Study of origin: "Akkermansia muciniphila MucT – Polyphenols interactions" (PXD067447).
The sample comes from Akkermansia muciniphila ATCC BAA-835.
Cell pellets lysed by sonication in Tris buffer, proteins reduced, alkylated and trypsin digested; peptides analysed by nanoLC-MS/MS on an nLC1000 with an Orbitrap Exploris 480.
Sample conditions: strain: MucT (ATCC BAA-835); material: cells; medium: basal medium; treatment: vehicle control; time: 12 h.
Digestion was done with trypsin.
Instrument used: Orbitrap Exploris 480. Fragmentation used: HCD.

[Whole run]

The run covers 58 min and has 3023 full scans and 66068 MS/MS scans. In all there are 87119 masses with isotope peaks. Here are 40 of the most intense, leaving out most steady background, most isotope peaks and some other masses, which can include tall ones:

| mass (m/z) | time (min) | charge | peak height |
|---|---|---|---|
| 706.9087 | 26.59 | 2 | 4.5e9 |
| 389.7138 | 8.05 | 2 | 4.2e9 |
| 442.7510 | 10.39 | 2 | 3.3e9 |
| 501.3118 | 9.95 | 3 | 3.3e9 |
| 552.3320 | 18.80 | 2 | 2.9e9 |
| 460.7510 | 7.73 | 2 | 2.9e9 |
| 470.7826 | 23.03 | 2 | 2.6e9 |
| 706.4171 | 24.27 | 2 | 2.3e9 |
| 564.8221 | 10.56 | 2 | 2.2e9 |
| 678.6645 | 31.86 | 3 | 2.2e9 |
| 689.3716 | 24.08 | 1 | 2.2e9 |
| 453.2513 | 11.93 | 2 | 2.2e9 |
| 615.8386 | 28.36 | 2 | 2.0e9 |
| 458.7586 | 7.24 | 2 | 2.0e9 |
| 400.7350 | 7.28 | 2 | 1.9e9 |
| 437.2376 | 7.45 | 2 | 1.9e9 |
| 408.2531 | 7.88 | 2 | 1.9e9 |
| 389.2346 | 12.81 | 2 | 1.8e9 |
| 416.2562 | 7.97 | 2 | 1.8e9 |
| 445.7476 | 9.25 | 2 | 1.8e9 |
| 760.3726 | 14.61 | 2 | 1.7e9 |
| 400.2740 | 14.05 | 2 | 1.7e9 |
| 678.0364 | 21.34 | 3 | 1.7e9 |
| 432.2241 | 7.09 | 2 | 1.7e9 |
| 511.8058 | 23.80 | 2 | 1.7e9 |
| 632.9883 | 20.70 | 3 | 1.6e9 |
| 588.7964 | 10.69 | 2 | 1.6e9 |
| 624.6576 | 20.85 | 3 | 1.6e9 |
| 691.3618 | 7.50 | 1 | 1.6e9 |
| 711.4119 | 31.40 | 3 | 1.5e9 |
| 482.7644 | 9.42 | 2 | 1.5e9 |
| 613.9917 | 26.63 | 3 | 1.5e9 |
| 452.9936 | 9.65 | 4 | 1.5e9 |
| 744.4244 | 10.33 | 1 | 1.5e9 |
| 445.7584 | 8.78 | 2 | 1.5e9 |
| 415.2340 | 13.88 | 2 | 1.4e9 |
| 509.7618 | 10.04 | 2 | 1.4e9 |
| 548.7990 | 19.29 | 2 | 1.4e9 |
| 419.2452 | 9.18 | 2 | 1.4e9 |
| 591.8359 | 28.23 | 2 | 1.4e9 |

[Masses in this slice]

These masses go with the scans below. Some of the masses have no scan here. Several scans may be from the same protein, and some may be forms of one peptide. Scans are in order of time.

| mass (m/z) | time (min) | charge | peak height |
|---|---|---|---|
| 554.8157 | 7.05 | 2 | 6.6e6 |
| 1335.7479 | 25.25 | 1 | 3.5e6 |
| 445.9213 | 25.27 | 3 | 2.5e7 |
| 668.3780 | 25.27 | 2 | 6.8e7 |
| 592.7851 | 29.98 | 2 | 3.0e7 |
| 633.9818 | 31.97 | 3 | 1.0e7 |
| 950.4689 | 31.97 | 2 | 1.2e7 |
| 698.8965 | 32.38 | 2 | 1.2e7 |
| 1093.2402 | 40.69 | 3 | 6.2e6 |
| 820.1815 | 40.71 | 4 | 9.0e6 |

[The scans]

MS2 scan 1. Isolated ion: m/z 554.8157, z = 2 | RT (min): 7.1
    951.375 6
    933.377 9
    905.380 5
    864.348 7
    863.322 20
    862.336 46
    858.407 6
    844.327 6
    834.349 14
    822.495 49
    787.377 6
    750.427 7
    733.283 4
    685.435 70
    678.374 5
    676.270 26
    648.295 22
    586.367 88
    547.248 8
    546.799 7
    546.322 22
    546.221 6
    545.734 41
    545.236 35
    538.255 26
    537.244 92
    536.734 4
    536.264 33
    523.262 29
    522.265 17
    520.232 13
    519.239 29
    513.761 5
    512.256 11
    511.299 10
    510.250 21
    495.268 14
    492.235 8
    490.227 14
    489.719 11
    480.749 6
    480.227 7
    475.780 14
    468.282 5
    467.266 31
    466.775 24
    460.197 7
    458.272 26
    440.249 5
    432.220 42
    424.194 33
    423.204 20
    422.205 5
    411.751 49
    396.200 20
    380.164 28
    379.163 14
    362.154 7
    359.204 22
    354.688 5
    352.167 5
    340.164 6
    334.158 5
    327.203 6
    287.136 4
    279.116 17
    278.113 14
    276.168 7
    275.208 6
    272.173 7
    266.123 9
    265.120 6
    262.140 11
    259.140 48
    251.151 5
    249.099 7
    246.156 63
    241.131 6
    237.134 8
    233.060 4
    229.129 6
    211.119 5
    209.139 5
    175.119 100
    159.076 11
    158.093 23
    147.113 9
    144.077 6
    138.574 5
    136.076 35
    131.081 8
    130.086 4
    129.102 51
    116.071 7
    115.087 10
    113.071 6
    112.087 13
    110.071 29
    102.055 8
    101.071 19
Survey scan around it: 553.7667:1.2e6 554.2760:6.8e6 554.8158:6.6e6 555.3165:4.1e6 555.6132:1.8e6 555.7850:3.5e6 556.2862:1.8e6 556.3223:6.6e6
Assignments:
| m/z | ion |
|---|---|
| 175.119 | y1 +R |
| 272.173 | y2 +P |
| 359.204 | y3 +S |
| 458.272 | y4 +V |
| 586.367 | y5 +K |
| 685.435 | y6 +V |
| 822.495 | y7 +H |
| 411.751 | y7^2 |
| 475.780 | y8^2 +Q |
| 511.299 | y9^2 +A |
| 159.076 | b2 +SA |
| 287.136 | b3 +Q |
| 424.194 | b4 +H |
| 523.262 | b5 +V |
| 750.427 | b7 +KV |
| 158.093 | y1-17 |
| 466.775 | y8-18^2 |
| 467.266 | y8-17^2 |
| 131.081 | a2 |
| 259.140 | a3 |
| 396.200 | a4 |
| 495.268 | a5 |
| 101.071 | immonium Q |
| 110.071 | immonium H |
| 112.087 | immonium R-17 |
Sequences that fit: {"SAQHVKVSPR": "99%"}
From: Carbamoyl phosphate synthase large chain (carB, B2UPH5)

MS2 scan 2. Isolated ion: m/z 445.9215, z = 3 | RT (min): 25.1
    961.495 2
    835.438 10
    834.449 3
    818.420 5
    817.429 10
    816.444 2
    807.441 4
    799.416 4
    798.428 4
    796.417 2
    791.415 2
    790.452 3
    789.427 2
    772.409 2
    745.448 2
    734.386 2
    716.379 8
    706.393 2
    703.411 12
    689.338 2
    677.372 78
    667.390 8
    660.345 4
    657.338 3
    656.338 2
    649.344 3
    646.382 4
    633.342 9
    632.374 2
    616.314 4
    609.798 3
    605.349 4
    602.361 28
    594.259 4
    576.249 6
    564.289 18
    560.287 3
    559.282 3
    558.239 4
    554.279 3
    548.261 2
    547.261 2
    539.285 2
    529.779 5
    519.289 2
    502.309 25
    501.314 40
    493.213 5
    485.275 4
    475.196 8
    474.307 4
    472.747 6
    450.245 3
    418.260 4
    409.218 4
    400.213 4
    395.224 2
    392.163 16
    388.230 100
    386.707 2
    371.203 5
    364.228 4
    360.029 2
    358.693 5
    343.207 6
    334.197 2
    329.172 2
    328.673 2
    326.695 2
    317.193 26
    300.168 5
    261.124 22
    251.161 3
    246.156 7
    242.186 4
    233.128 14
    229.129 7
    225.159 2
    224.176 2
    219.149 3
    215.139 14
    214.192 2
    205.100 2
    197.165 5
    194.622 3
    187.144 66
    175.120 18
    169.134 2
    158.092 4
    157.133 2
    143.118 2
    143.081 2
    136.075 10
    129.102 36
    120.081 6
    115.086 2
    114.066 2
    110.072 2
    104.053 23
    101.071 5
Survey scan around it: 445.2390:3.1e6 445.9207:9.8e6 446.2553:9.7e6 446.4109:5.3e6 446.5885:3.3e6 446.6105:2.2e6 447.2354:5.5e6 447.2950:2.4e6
Assignments:
| m/z | ion |
|---|---|
| 175.120 | y1 +R |
| 246.156 | y2 +A |
| 317.193 | y3 +A |
| 388.230 | y4 +A |
| 194.622 | y4^2 |
| 501.314 | y5 +I |
| 251.161 | y5^2 |
| 602.361 | y6 +T |
| 703.411 | y7 +T |
| 834.449 | y8 +M |
| 242.186 | b2 +KI |
| 633.342 | b5 +PYM |
| 734.386 | b6 +T |
| 835.438 | b7 +T |
| 158.092 | y1-17 |
| 229.129 | y2-17 |
| 300.168 | y3-17 |
| 371.203 | y4-17 |
| 343.207 | y7-18^2 |
| 816.444 | y8-18 |
| 224.176 | b2-18 |
| 225.159 | b2-17 |
| 485.275 | b4-17 |
| 616.314 | b5-17 |
| 716.379 | b6-18 |
| 358.693 | b6-18^2 |
| 817.429 | b7-18 |
| 818.420 | b7-17 |
| 409.218 | b7-18^2 |
| 214.192 | a2 |
| 605.349 | a5 |
| 706.393 | a6 |
| 807.441 | a7 |
| 115.086 | internal-AA-28 |
| 143.081 | internal-AA |
| 187.144 | internal-TI-28 |
| 215.139 | internal-TI |
| 233.128 | internal-PY-28 |
| 261.124 | internal-PY |
| 392.163 | internal-PYM |
| 493.213 | internal-PYMT |
| 594.259 | internal-PYMTT |
| 104.053 | immonium M |
| 136.075 | immonium Y |
Sequences that fit: {"KIPYMTTIAAAR": "99%"}
From: Carbamoyl phosphate synthase large chain (carB, B2UPH5)

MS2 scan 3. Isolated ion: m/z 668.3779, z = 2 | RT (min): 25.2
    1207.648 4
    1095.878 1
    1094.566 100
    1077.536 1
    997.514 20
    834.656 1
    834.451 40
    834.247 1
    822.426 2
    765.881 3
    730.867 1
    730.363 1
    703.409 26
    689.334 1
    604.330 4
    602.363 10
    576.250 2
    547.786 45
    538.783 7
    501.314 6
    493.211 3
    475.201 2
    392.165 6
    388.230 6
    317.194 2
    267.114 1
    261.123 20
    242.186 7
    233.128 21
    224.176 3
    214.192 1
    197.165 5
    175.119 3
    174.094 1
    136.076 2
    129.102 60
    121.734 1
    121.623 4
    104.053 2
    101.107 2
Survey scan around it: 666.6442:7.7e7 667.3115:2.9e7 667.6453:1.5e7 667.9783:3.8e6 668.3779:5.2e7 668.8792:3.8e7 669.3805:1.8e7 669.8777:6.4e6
The same neutral mass as scan 2, in a different charge state and at about the same time. Recurring here: scan 2's b2, y1, y3, y4, y5, y6, y7 and y8.
Assignments:
| m/z | ion |
|---|---|
| 175.119 | y1 +R |
| 317.194 | y3 +AA |
| 388.230 | y4 +A |
| 501.314 | y5 +I |
| 602.363 | y6 +T |
| 703.409 | y7 +T |
| 834.451 | y8 +M |
| 997.514 | y9 +Y |
| 1094.566 | y10 +P |
| 547.786 | y10^2 |
| 1207.648 | y11 +I |
| 604.330 | y11^2 |
| 242.186 | b2 +KI |
| 1077.536 | y10-17 |
| 538.783 | y10-18^2 |
| 224.176 | b2-18 |
| 101.107 | a1 |
| 214.192 | a2 |
| 233.128 | internal-PY-28 |
| 261.123 | internal-PY |
| 392.165 | internal-PYM |
| 493.211 | internal-PYMT |
| 104.053 | immonium M |
| 136.076 | immonium Y |
Sequences that fit: {"KIPYMTTIAAAR": "99%"}
From: Carbamoyl phosphate synthase large chain (carB, B2UPH5)

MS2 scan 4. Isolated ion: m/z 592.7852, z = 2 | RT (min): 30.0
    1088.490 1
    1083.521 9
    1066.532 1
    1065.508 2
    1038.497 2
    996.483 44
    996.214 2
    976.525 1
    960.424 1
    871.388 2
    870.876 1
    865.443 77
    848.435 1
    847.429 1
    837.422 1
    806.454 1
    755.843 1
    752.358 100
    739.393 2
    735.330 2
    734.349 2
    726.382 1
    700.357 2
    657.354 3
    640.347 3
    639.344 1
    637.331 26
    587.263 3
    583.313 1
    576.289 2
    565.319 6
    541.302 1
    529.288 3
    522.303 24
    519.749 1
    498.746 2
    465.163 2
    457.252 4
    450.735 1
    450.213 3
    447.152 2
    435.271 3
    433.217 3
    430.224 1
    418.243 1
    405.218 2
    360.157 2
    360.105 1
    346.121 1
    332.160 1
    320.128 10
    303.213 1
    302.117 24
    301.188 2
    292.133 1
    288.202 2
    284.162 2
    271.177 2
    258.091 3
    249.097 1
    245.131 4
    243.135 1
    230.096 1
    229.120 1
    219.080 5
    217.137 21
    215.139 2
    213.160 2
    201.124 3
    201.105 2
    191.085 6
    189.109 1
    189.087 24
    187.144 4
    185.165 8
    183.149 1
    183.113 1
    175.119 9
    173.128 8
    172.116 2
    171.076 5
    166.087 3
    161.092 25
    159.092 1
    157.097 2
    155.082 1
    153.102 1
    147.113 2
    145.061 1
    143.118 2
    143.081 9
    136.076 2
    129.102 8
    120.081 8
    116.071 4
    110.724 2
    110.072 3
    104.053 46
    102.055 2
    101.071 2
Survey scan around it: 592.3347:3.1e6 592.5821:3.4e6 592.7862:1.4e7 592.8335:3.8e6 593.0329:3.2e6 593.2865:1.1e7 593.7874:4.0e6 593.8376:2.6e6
Assignments:
| m/z | ion |
|---|---|
| 175.119 | y1 +R |
| 288.202 | y2 +I |
| 435.271 | y3 +F |
| 522.303 | y4 +S |
| 637.331 | y5 +D |
| 752.358 | y6 +D |
| 865.443 | y7 +I |
| 996.483 | y8 +M |
| 498.746 | y8^2 |
| 1083.521 | y9 +S |
| 189.087 | b2 +TS |
| 320.128 | b3 +M |
| 271.177 | y2-17 |
| 418.243 | y3-17 |
| 734.349 | y6-18 |
| 735.330 | y6-17 |
| 847.429 | y7-18 |
| 1065.508 | y9-18 |
| 171.076 | b2-18 |
| 302.117 | b3-18 |
| 161.092 | a2 |
| 292.133 | a3 |
| 191.085 | internal-SM-28 |
| 201.124 | internal-ID-28 |
| 217.137 | internal-MI-28 |
| 219.080 | internal-SM |
| 229.120 | internal-ID |
| 245.131 | internal-MI |
| 360.157 | internal-MID |
| 465.163 | internal-DDSF |
| 104.053 | immonium M |
| 120.081 | immonium F |
| 848.435 | y7-18 iso1 |
Sequences that fit: {"TSMIDDSFIR": "99%"}
From: Carbamoyl phosphate synthase large chain (carB, B2UPH5)

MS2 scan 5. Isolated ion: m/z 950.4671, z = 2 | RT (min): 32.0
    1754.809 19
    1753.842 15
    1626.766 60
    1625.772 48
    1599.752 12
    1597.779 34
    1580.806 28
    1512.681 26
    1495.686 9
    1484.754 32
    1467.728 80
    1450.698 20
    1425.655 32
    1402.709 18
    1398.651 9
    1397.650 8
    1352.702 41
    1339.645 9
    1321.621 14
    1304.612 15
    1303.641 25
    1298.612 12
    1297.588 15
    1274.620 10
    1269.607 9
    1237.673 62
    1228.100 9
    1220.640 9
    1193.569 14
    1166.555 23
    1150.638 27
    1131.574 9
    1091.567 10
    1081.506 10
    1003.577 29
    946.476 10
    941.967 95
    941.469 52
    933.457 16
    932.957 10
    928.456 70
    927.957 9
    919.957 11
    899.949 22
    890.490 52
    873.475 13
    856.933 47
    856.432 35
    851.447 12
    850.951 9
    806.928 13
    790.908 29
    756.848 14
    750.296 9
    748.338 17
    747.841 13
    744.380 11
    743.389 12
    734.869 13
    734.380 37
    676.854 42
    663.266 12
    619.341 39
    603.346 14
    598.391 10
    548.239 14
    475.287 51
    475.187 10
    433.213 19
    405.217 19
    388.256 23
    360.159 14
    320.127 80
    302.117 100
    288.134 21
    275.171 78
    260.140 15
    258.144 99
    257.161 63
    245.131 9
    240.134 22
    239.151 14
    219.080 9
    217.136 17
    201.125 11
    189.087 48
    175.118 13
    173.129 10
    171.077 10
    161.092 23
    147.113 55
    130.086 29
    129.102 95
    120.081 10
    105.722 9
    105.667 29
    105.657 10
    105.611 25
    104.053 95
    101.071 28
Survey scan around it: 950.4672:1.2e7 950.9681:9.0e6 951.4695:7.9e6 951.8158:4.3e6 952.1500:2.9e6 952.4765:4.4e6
Relative to scan 4, this peptide measures about 715.36 Da heavier. The peaks in common include scan 4's b2 and b3. Shifted by that mass: that scan's y1 to 890.490 (y7 here), y2 to 1003.577 (y8 here), y3 to 1150.638 (y9 here), y4 to 1237.673 (y10 here), y5 to 1352.702 (y11 here).
Assignments:
| m/z | ion |
|---|---|
| 147.113 | y1 +K |
| 275.171 | y2 +Q |
| 388.256 | y3 +I |
| 475.287 | y4 +S |
| 603.346 | y5 +Q |
| 734.380 | y6 +M |
| 890.490 | y7 +R |
| 1003.577 | y8 +I |
| 1150.638 | y9 +F |
| 1237.673 | y10 +S |
| 619.341 | y10^2 |
| 1352.702 | y11 +D |
| 676.854 | y11^2 |
| 1467.728 | y12 +D |
| 1580.806 | y13 +I |
| 790.908 | y13^2 |
| 856.432 | y14^2 +M |
| 899.949 | y15^2 +S |
| 189.087 | b2 +TS |
| 320.127 | b3 +M |
| 433.213 | b4 +I |
| 548.239 | b5 +D |
| 663.266 | b6 +D |
| 750.296 | b7 +S |
| 1166.555 | b10 +FIR |
| 1297.588 | b11 +M |
| 1425.655 | b12 +Q |
| 1512.681 | b13 +S |
| 756.848 | b13^2 |
| 1625.772 | b14 +I |
| 1753.842 | b15 +Q |
| 129.102 | y1-18 |
| 130.086 | y1-17 |
| 257.161 | y2-18 |
| 258.144 | y2-17 |
| 873.475 | y7-17 |
| 1220.640 | y10-17 |
| 1450.698 | y12-17 |
| 171.077 | b2-18 |
| 302.117 | b3-18 |
| 747.841 | b13-18^2 |
| 748.338 | b13-17^2 |
| 161.092 | a2 |
| 405.217 | a4 |
| 1397.650 | a12 |
| 1597.779 | a14 |
| 941.469 | precursor-18^2 |
| 941.967 | precursor-17^2 |
| 173.129 | internal-SI-28 |
| 201.125 | internal-SI |
| 217.136 | internal-MI-28 |
| 219.080 | internal-SM |
| 245.131 | internal-MI |
| 360.159 | internal-MID |
| 475.187 | internal-MIDD |
| 101.071 | immonium Q |
| 104.053 | immonium M |
| 120.081 | immonium F |
| 856.933 | y14^2 iso1 |
| 1398.651 | a12 iso1 |
| 1626.766 | b14 iso1 |
Sequences that fit: {"TSMIDDSFIRMQSIQK": "99%"}
From: Carbamoyl phosphate synthase large chain (carB, B2UPH5)

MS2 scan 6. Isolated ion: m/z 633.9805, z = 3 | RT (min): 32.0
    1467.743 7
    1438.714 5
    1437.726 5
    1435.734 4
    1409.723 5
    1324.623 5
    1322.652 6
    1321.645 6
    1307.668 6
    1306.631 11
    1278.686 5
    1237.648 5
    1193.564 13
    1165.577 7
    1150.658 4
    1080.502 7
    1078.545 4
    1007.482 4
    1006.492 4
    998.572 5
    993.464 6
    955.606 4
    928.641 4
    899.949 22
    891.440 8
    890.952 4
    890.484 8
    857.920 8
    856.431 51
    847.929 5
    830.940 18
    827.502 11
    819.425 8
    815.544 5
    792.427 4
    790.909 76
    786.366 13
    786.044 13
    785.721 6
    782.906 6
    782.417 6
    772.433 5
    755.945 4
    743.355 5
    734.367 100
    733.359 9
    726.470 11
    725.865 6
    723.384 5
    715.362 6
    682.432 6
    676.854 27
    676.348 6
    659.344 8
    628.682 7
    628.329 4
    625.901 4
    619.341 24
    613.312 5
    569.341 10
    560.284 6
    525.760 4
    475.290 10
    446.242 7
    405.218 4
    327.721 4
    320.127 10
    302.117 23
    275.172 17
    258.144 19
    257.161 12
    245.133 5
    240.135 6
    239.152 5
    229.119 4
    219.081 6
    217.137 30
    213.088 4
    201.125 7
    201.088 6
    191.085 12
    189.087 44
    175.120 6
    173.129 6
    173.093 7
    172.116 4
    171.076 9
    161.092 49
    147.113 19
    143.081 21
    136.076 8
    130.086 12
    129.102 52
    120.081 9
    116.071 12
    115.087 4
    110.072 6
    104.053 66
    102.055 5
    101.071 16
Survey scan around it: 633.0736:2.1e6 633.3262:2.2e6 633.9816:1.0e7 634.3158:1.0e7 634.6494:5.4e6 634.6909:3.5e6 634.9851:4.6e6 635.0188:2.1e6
The same neutral mass as scan 5, at another charge and at about the same time. Recurring here: scan 5's y4, y7, y10^2, y11^2, y12, y13^2, y14^2 and y15^2.
Assignments:
| m/z | ion |
|---|---|
| 147.113 | y1 +K |
| 275.172 | y2 +Q |
| 475.290 | y4 +SI |
| 890.484 | y7 +RMQ |
| 619.341 | y10^2 +SFI |
| 676.854 | y11^2 +D |
| 1467.743 | y12 +D |
| 734.367 | y12^2 |
| 790.909 | y13^2 +I |
| 856.431 | y14^2 +M |
| 899.949 | y15^2 +S |
| 189.087 | b2 +TS |
| 320.127 | b3 +M |
| 129.102 | y1-18 |
| 130.086 | y1-17 |
| 257.161 | y2-18 |
| 258.144 | y2-17 |
| 890.952 | y15-18^2 |
| 891.440 | y15-17^2 |
| 171.076 | b2-18 |
| 302.117 | b3-18 |
| 161.092 | a2 |
| 173.129 | internal-SI-28 |
| 191.085 | internal-SM-28 |
| 201.125 | internal-SI |
| 217.137 | internal-MI-28 |
| 219.081 | internal-SM |
| 229.119 | internal-ID |
| 245.133 | internal-MI |
| 101.071 | immonium Q |
| 104.053 | immonium M |
| 120.081 | immonium F |
Sequences that fit: {"TSMIDDSFIRMQSIQK": "99%"}
From: Carbamoyl phosphate synthase large chain (carB, B2UPH5)

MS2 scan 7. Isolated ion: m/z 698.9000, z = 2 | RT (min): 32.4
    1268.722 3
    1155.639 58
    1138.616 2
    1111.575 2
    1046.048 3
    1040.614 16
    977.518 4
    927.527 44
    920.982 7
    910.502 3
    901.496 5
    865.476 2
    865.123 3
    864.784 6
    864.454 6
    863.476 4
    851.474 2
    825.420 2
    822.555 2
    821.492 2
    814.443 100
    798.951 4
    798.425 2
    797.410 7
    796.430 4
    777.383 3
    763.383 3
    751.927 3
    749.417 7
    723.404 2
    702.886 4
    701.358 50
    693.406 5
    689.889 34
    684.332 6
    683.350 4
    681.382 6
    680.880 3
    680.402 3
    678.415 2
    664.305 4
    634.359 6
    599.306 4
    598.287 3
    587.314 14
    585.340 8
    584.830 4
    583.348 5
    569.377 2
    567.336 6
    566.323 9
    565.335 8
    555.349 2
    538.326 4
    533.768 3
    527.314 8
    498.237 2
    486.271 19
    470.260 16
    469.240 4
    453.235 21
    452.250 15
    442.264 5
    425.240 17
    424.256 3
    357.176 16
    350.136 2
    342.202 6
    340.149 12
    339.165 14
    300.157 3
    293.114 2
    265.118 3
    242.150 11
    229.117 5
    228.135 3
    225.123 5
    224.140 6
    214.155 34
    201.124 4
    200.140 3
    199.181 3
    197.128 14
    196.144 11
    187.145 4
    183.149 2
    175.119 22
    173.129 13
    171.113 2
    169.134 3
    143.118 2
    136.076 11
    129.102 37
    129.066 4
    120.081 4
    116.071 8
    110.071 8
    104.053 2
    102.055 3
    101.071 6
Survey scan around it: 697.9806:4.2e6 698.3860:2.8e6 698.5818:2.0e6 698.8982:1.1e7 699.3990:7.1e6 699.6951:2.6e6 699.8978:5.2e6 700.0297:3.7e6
Assignments:
| m/z | ion |
|---|---|
| 175.119 | y1 +R |
| 486.271 | y4 +PVD |
| 587.314 | y5 +T |
| 701.358 | y6 +N |
| 814.443 | y7 +I |
| 927.527 | y8 +I |
| 1040.614 | y9 +L |
| 1155.639 | y10 +D |
| 1268.722 | y11 +I |
| 242.150 | b2 +QI |
| 357.176 | b3 +D |
| 470.260 | b4 +L |
| 583.348 | b5 +I |
| 469.240 | y4-17 |
| 683.350 | y6-18 |
| 684.332 | y6-17 |
| 796.430 | y7-18 |
| 797.410 | y7-17 |
| 910.502 | y8-17 |
| 1138.616 | y10-17 |
| 224.140 | b2-18 |
| 225.123 | b2-17 |
| 339.165 | b3-18 |
| 340.149 | b3-17 |
| 452.250 | b4-18 |
| 453.235 | b4-17 |
| 565.335 | b5-18 |
| 566.323 | b5-17 |
| 678.415 | b6-18 |
| 101.071 | a1 |
| 214.155 | a2 |
| 442.264 | a4 |
| 555.349 | a5 |
| 689.889 | precursor-18^2 |
| 169.134 | internal-PV-28 |
| 197.128 | internal-PV |
| 200.140 | internal-IN-28 |
| 201.124 | internal-ID-28 |
| 228.135 | internal-IN |
| 229.117 | internal-ID |
| 342.202 | internal-IDL |
Sequences that fit: {"QIDLIINTPVDR": "90%"}
From: Carbamoyl phosphate synthase large chain (carB, B2UPH5)

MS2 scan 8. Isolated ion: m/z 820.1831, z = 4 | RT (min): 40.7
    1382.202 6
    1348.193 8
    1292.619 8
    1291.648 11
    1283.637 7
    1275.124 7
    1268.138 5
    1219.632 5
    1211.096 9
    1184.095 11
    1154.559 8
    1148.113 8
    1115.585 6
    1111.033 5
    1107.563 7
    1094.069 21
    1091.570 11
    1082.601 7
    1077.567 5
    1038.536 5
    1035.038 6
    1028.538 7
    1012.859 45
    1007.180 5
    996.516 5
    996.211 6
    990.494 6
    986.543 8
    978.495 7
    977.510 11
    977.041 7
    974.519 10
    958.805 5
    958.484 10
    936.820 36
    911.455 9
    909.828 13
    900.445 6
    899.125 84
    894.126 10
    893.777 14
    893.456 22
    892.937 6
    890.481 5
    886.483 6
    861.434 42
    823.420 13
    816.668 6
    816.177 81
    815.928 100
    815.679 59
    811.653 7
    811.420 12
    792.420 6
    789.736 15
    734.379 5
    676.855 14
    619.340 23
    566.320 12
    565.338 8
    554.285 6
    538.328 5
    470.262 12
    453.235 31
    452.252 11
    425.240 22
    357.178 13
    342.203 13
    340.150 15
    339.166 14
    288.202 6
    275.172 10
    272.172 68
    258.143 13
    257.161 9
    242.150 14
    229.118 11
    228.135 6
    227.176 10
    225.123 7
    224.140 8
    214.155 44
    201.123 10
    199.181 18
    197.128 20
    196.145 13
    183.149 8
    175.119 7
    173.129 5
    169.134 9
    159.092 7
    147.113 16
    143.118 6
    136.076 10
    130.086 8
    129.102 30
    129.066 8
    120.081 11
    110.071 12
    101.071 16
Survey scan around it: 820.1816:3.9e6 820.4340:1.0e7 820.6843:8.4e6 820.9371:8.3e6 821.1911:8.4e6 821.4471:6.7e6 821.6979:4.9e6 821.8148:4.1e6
Against scan 6, the neutral mass is about 1377.78 Da heavier. Recurring here: that scan's y1, y2, y7, y10^2 and y11^2.
Assignments:
| m/z | ion |
|---|---|
| 147.113 | y1 +K |
| 275.172 | y2 +Q |
| 890.481 | y7 |
| 619.340 | y10^2 +SFI |
| 676.855 | y11^2 +D |
| 1184.095 | y20^2 |
| 789.736 | y20^3 |
| 823.420 | y21^3 +T |
| 1291.648 | y22^2 +N |
| 861.434 | y22^3 |
| 1348.193 | y23^2 +I |
| 899.125 | y23^3 |
| 936.820 | y24^3 +I |
| 974.519 | y25^3 +L |
| 1012.859 | y26^3 +D |
| 242.150 | b2 +QI |
| 357.178 | b3 +D |
| 470.262 | b4 +L |
| 129.102 | y1-18 |
| 130.086 | y1-17 |
| 257.161 | y2-18 |
| 258.143 | y2-17 |
| 986.543 | y8-17 |
| 224.140 | b2-18 |
| 225.123 | b2-17 |
| 339.166 | b3-18 |
| 340.150 | b3-17 |
| 452.252 | b4-18 |
| 453.235 | b4-17 |
| 565.338 | b5-18 |
| 566.320 | b5-17 |
| 101.071 | a1 |
| 214.155 | a2 |
| 815.679 | precursor-18^4 |
| 815.928 | precursor-17^4 |
| 169.134 | internal-PV-28 |
| 173.129 | internal-SI-28 |
| 197.128 | internal-PV |
| 199.181 | internal-LI-28 |
| 201.123 | internal-SI |
| 227.176 | internal-LI |
| 228.135 | internal-IN |
| 229.118 | internal-ID |
| 342.203 | internal-IDL |
| 120.081 | immonium F |
| 816.177 | precursor-17^4 iso1 |
Sequences that fit: {"QIDLIINTPVDRTSMIDDSFIRMQSIQK": "99%"}
From: Carbamoyl phosphate synthase large chain (carB, B2UPH5)

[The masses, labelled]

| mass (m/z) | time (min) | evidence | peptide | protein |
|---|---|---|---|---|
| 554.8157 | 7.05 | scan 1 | SAQHVKVSPR | carB |
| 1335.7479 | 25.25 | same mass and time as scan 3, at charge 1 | KIPYMTTIAAAR | carB |
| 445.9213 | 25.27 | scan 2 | KIPYMTTIAAAR | carB |
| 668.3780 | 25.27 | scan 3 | KIPYMTTIAAAR | carB |
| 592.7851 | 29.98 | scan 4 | TSMIDDSFIR | carB |
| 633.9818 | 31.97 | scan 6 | TSMIDDSFIRMQSIQK | carB |
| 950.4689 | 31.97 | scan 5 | TSMIDDSFIRMQSIQK | carB |
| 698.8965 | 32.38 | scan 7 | QIDLIINTPVDR | carB |
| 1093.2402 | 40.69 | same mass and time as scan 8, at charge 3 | QIDLIINTPVDRTSMIDDSFIRMQSIQK | carB |
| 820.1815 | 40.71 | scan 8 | QIDLIINTPVDRTSMIDDSFIRMQSIQK | carB |

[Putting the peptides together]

- Scans 1, 2, 3, 4, 5, 6, 7 and 8: 6 peptides of Carbamoyl phosphate synthase large chain (carB, B2UPH5). These scans cover residues 1001-1040 and 1048-1057 of its 1064 residues.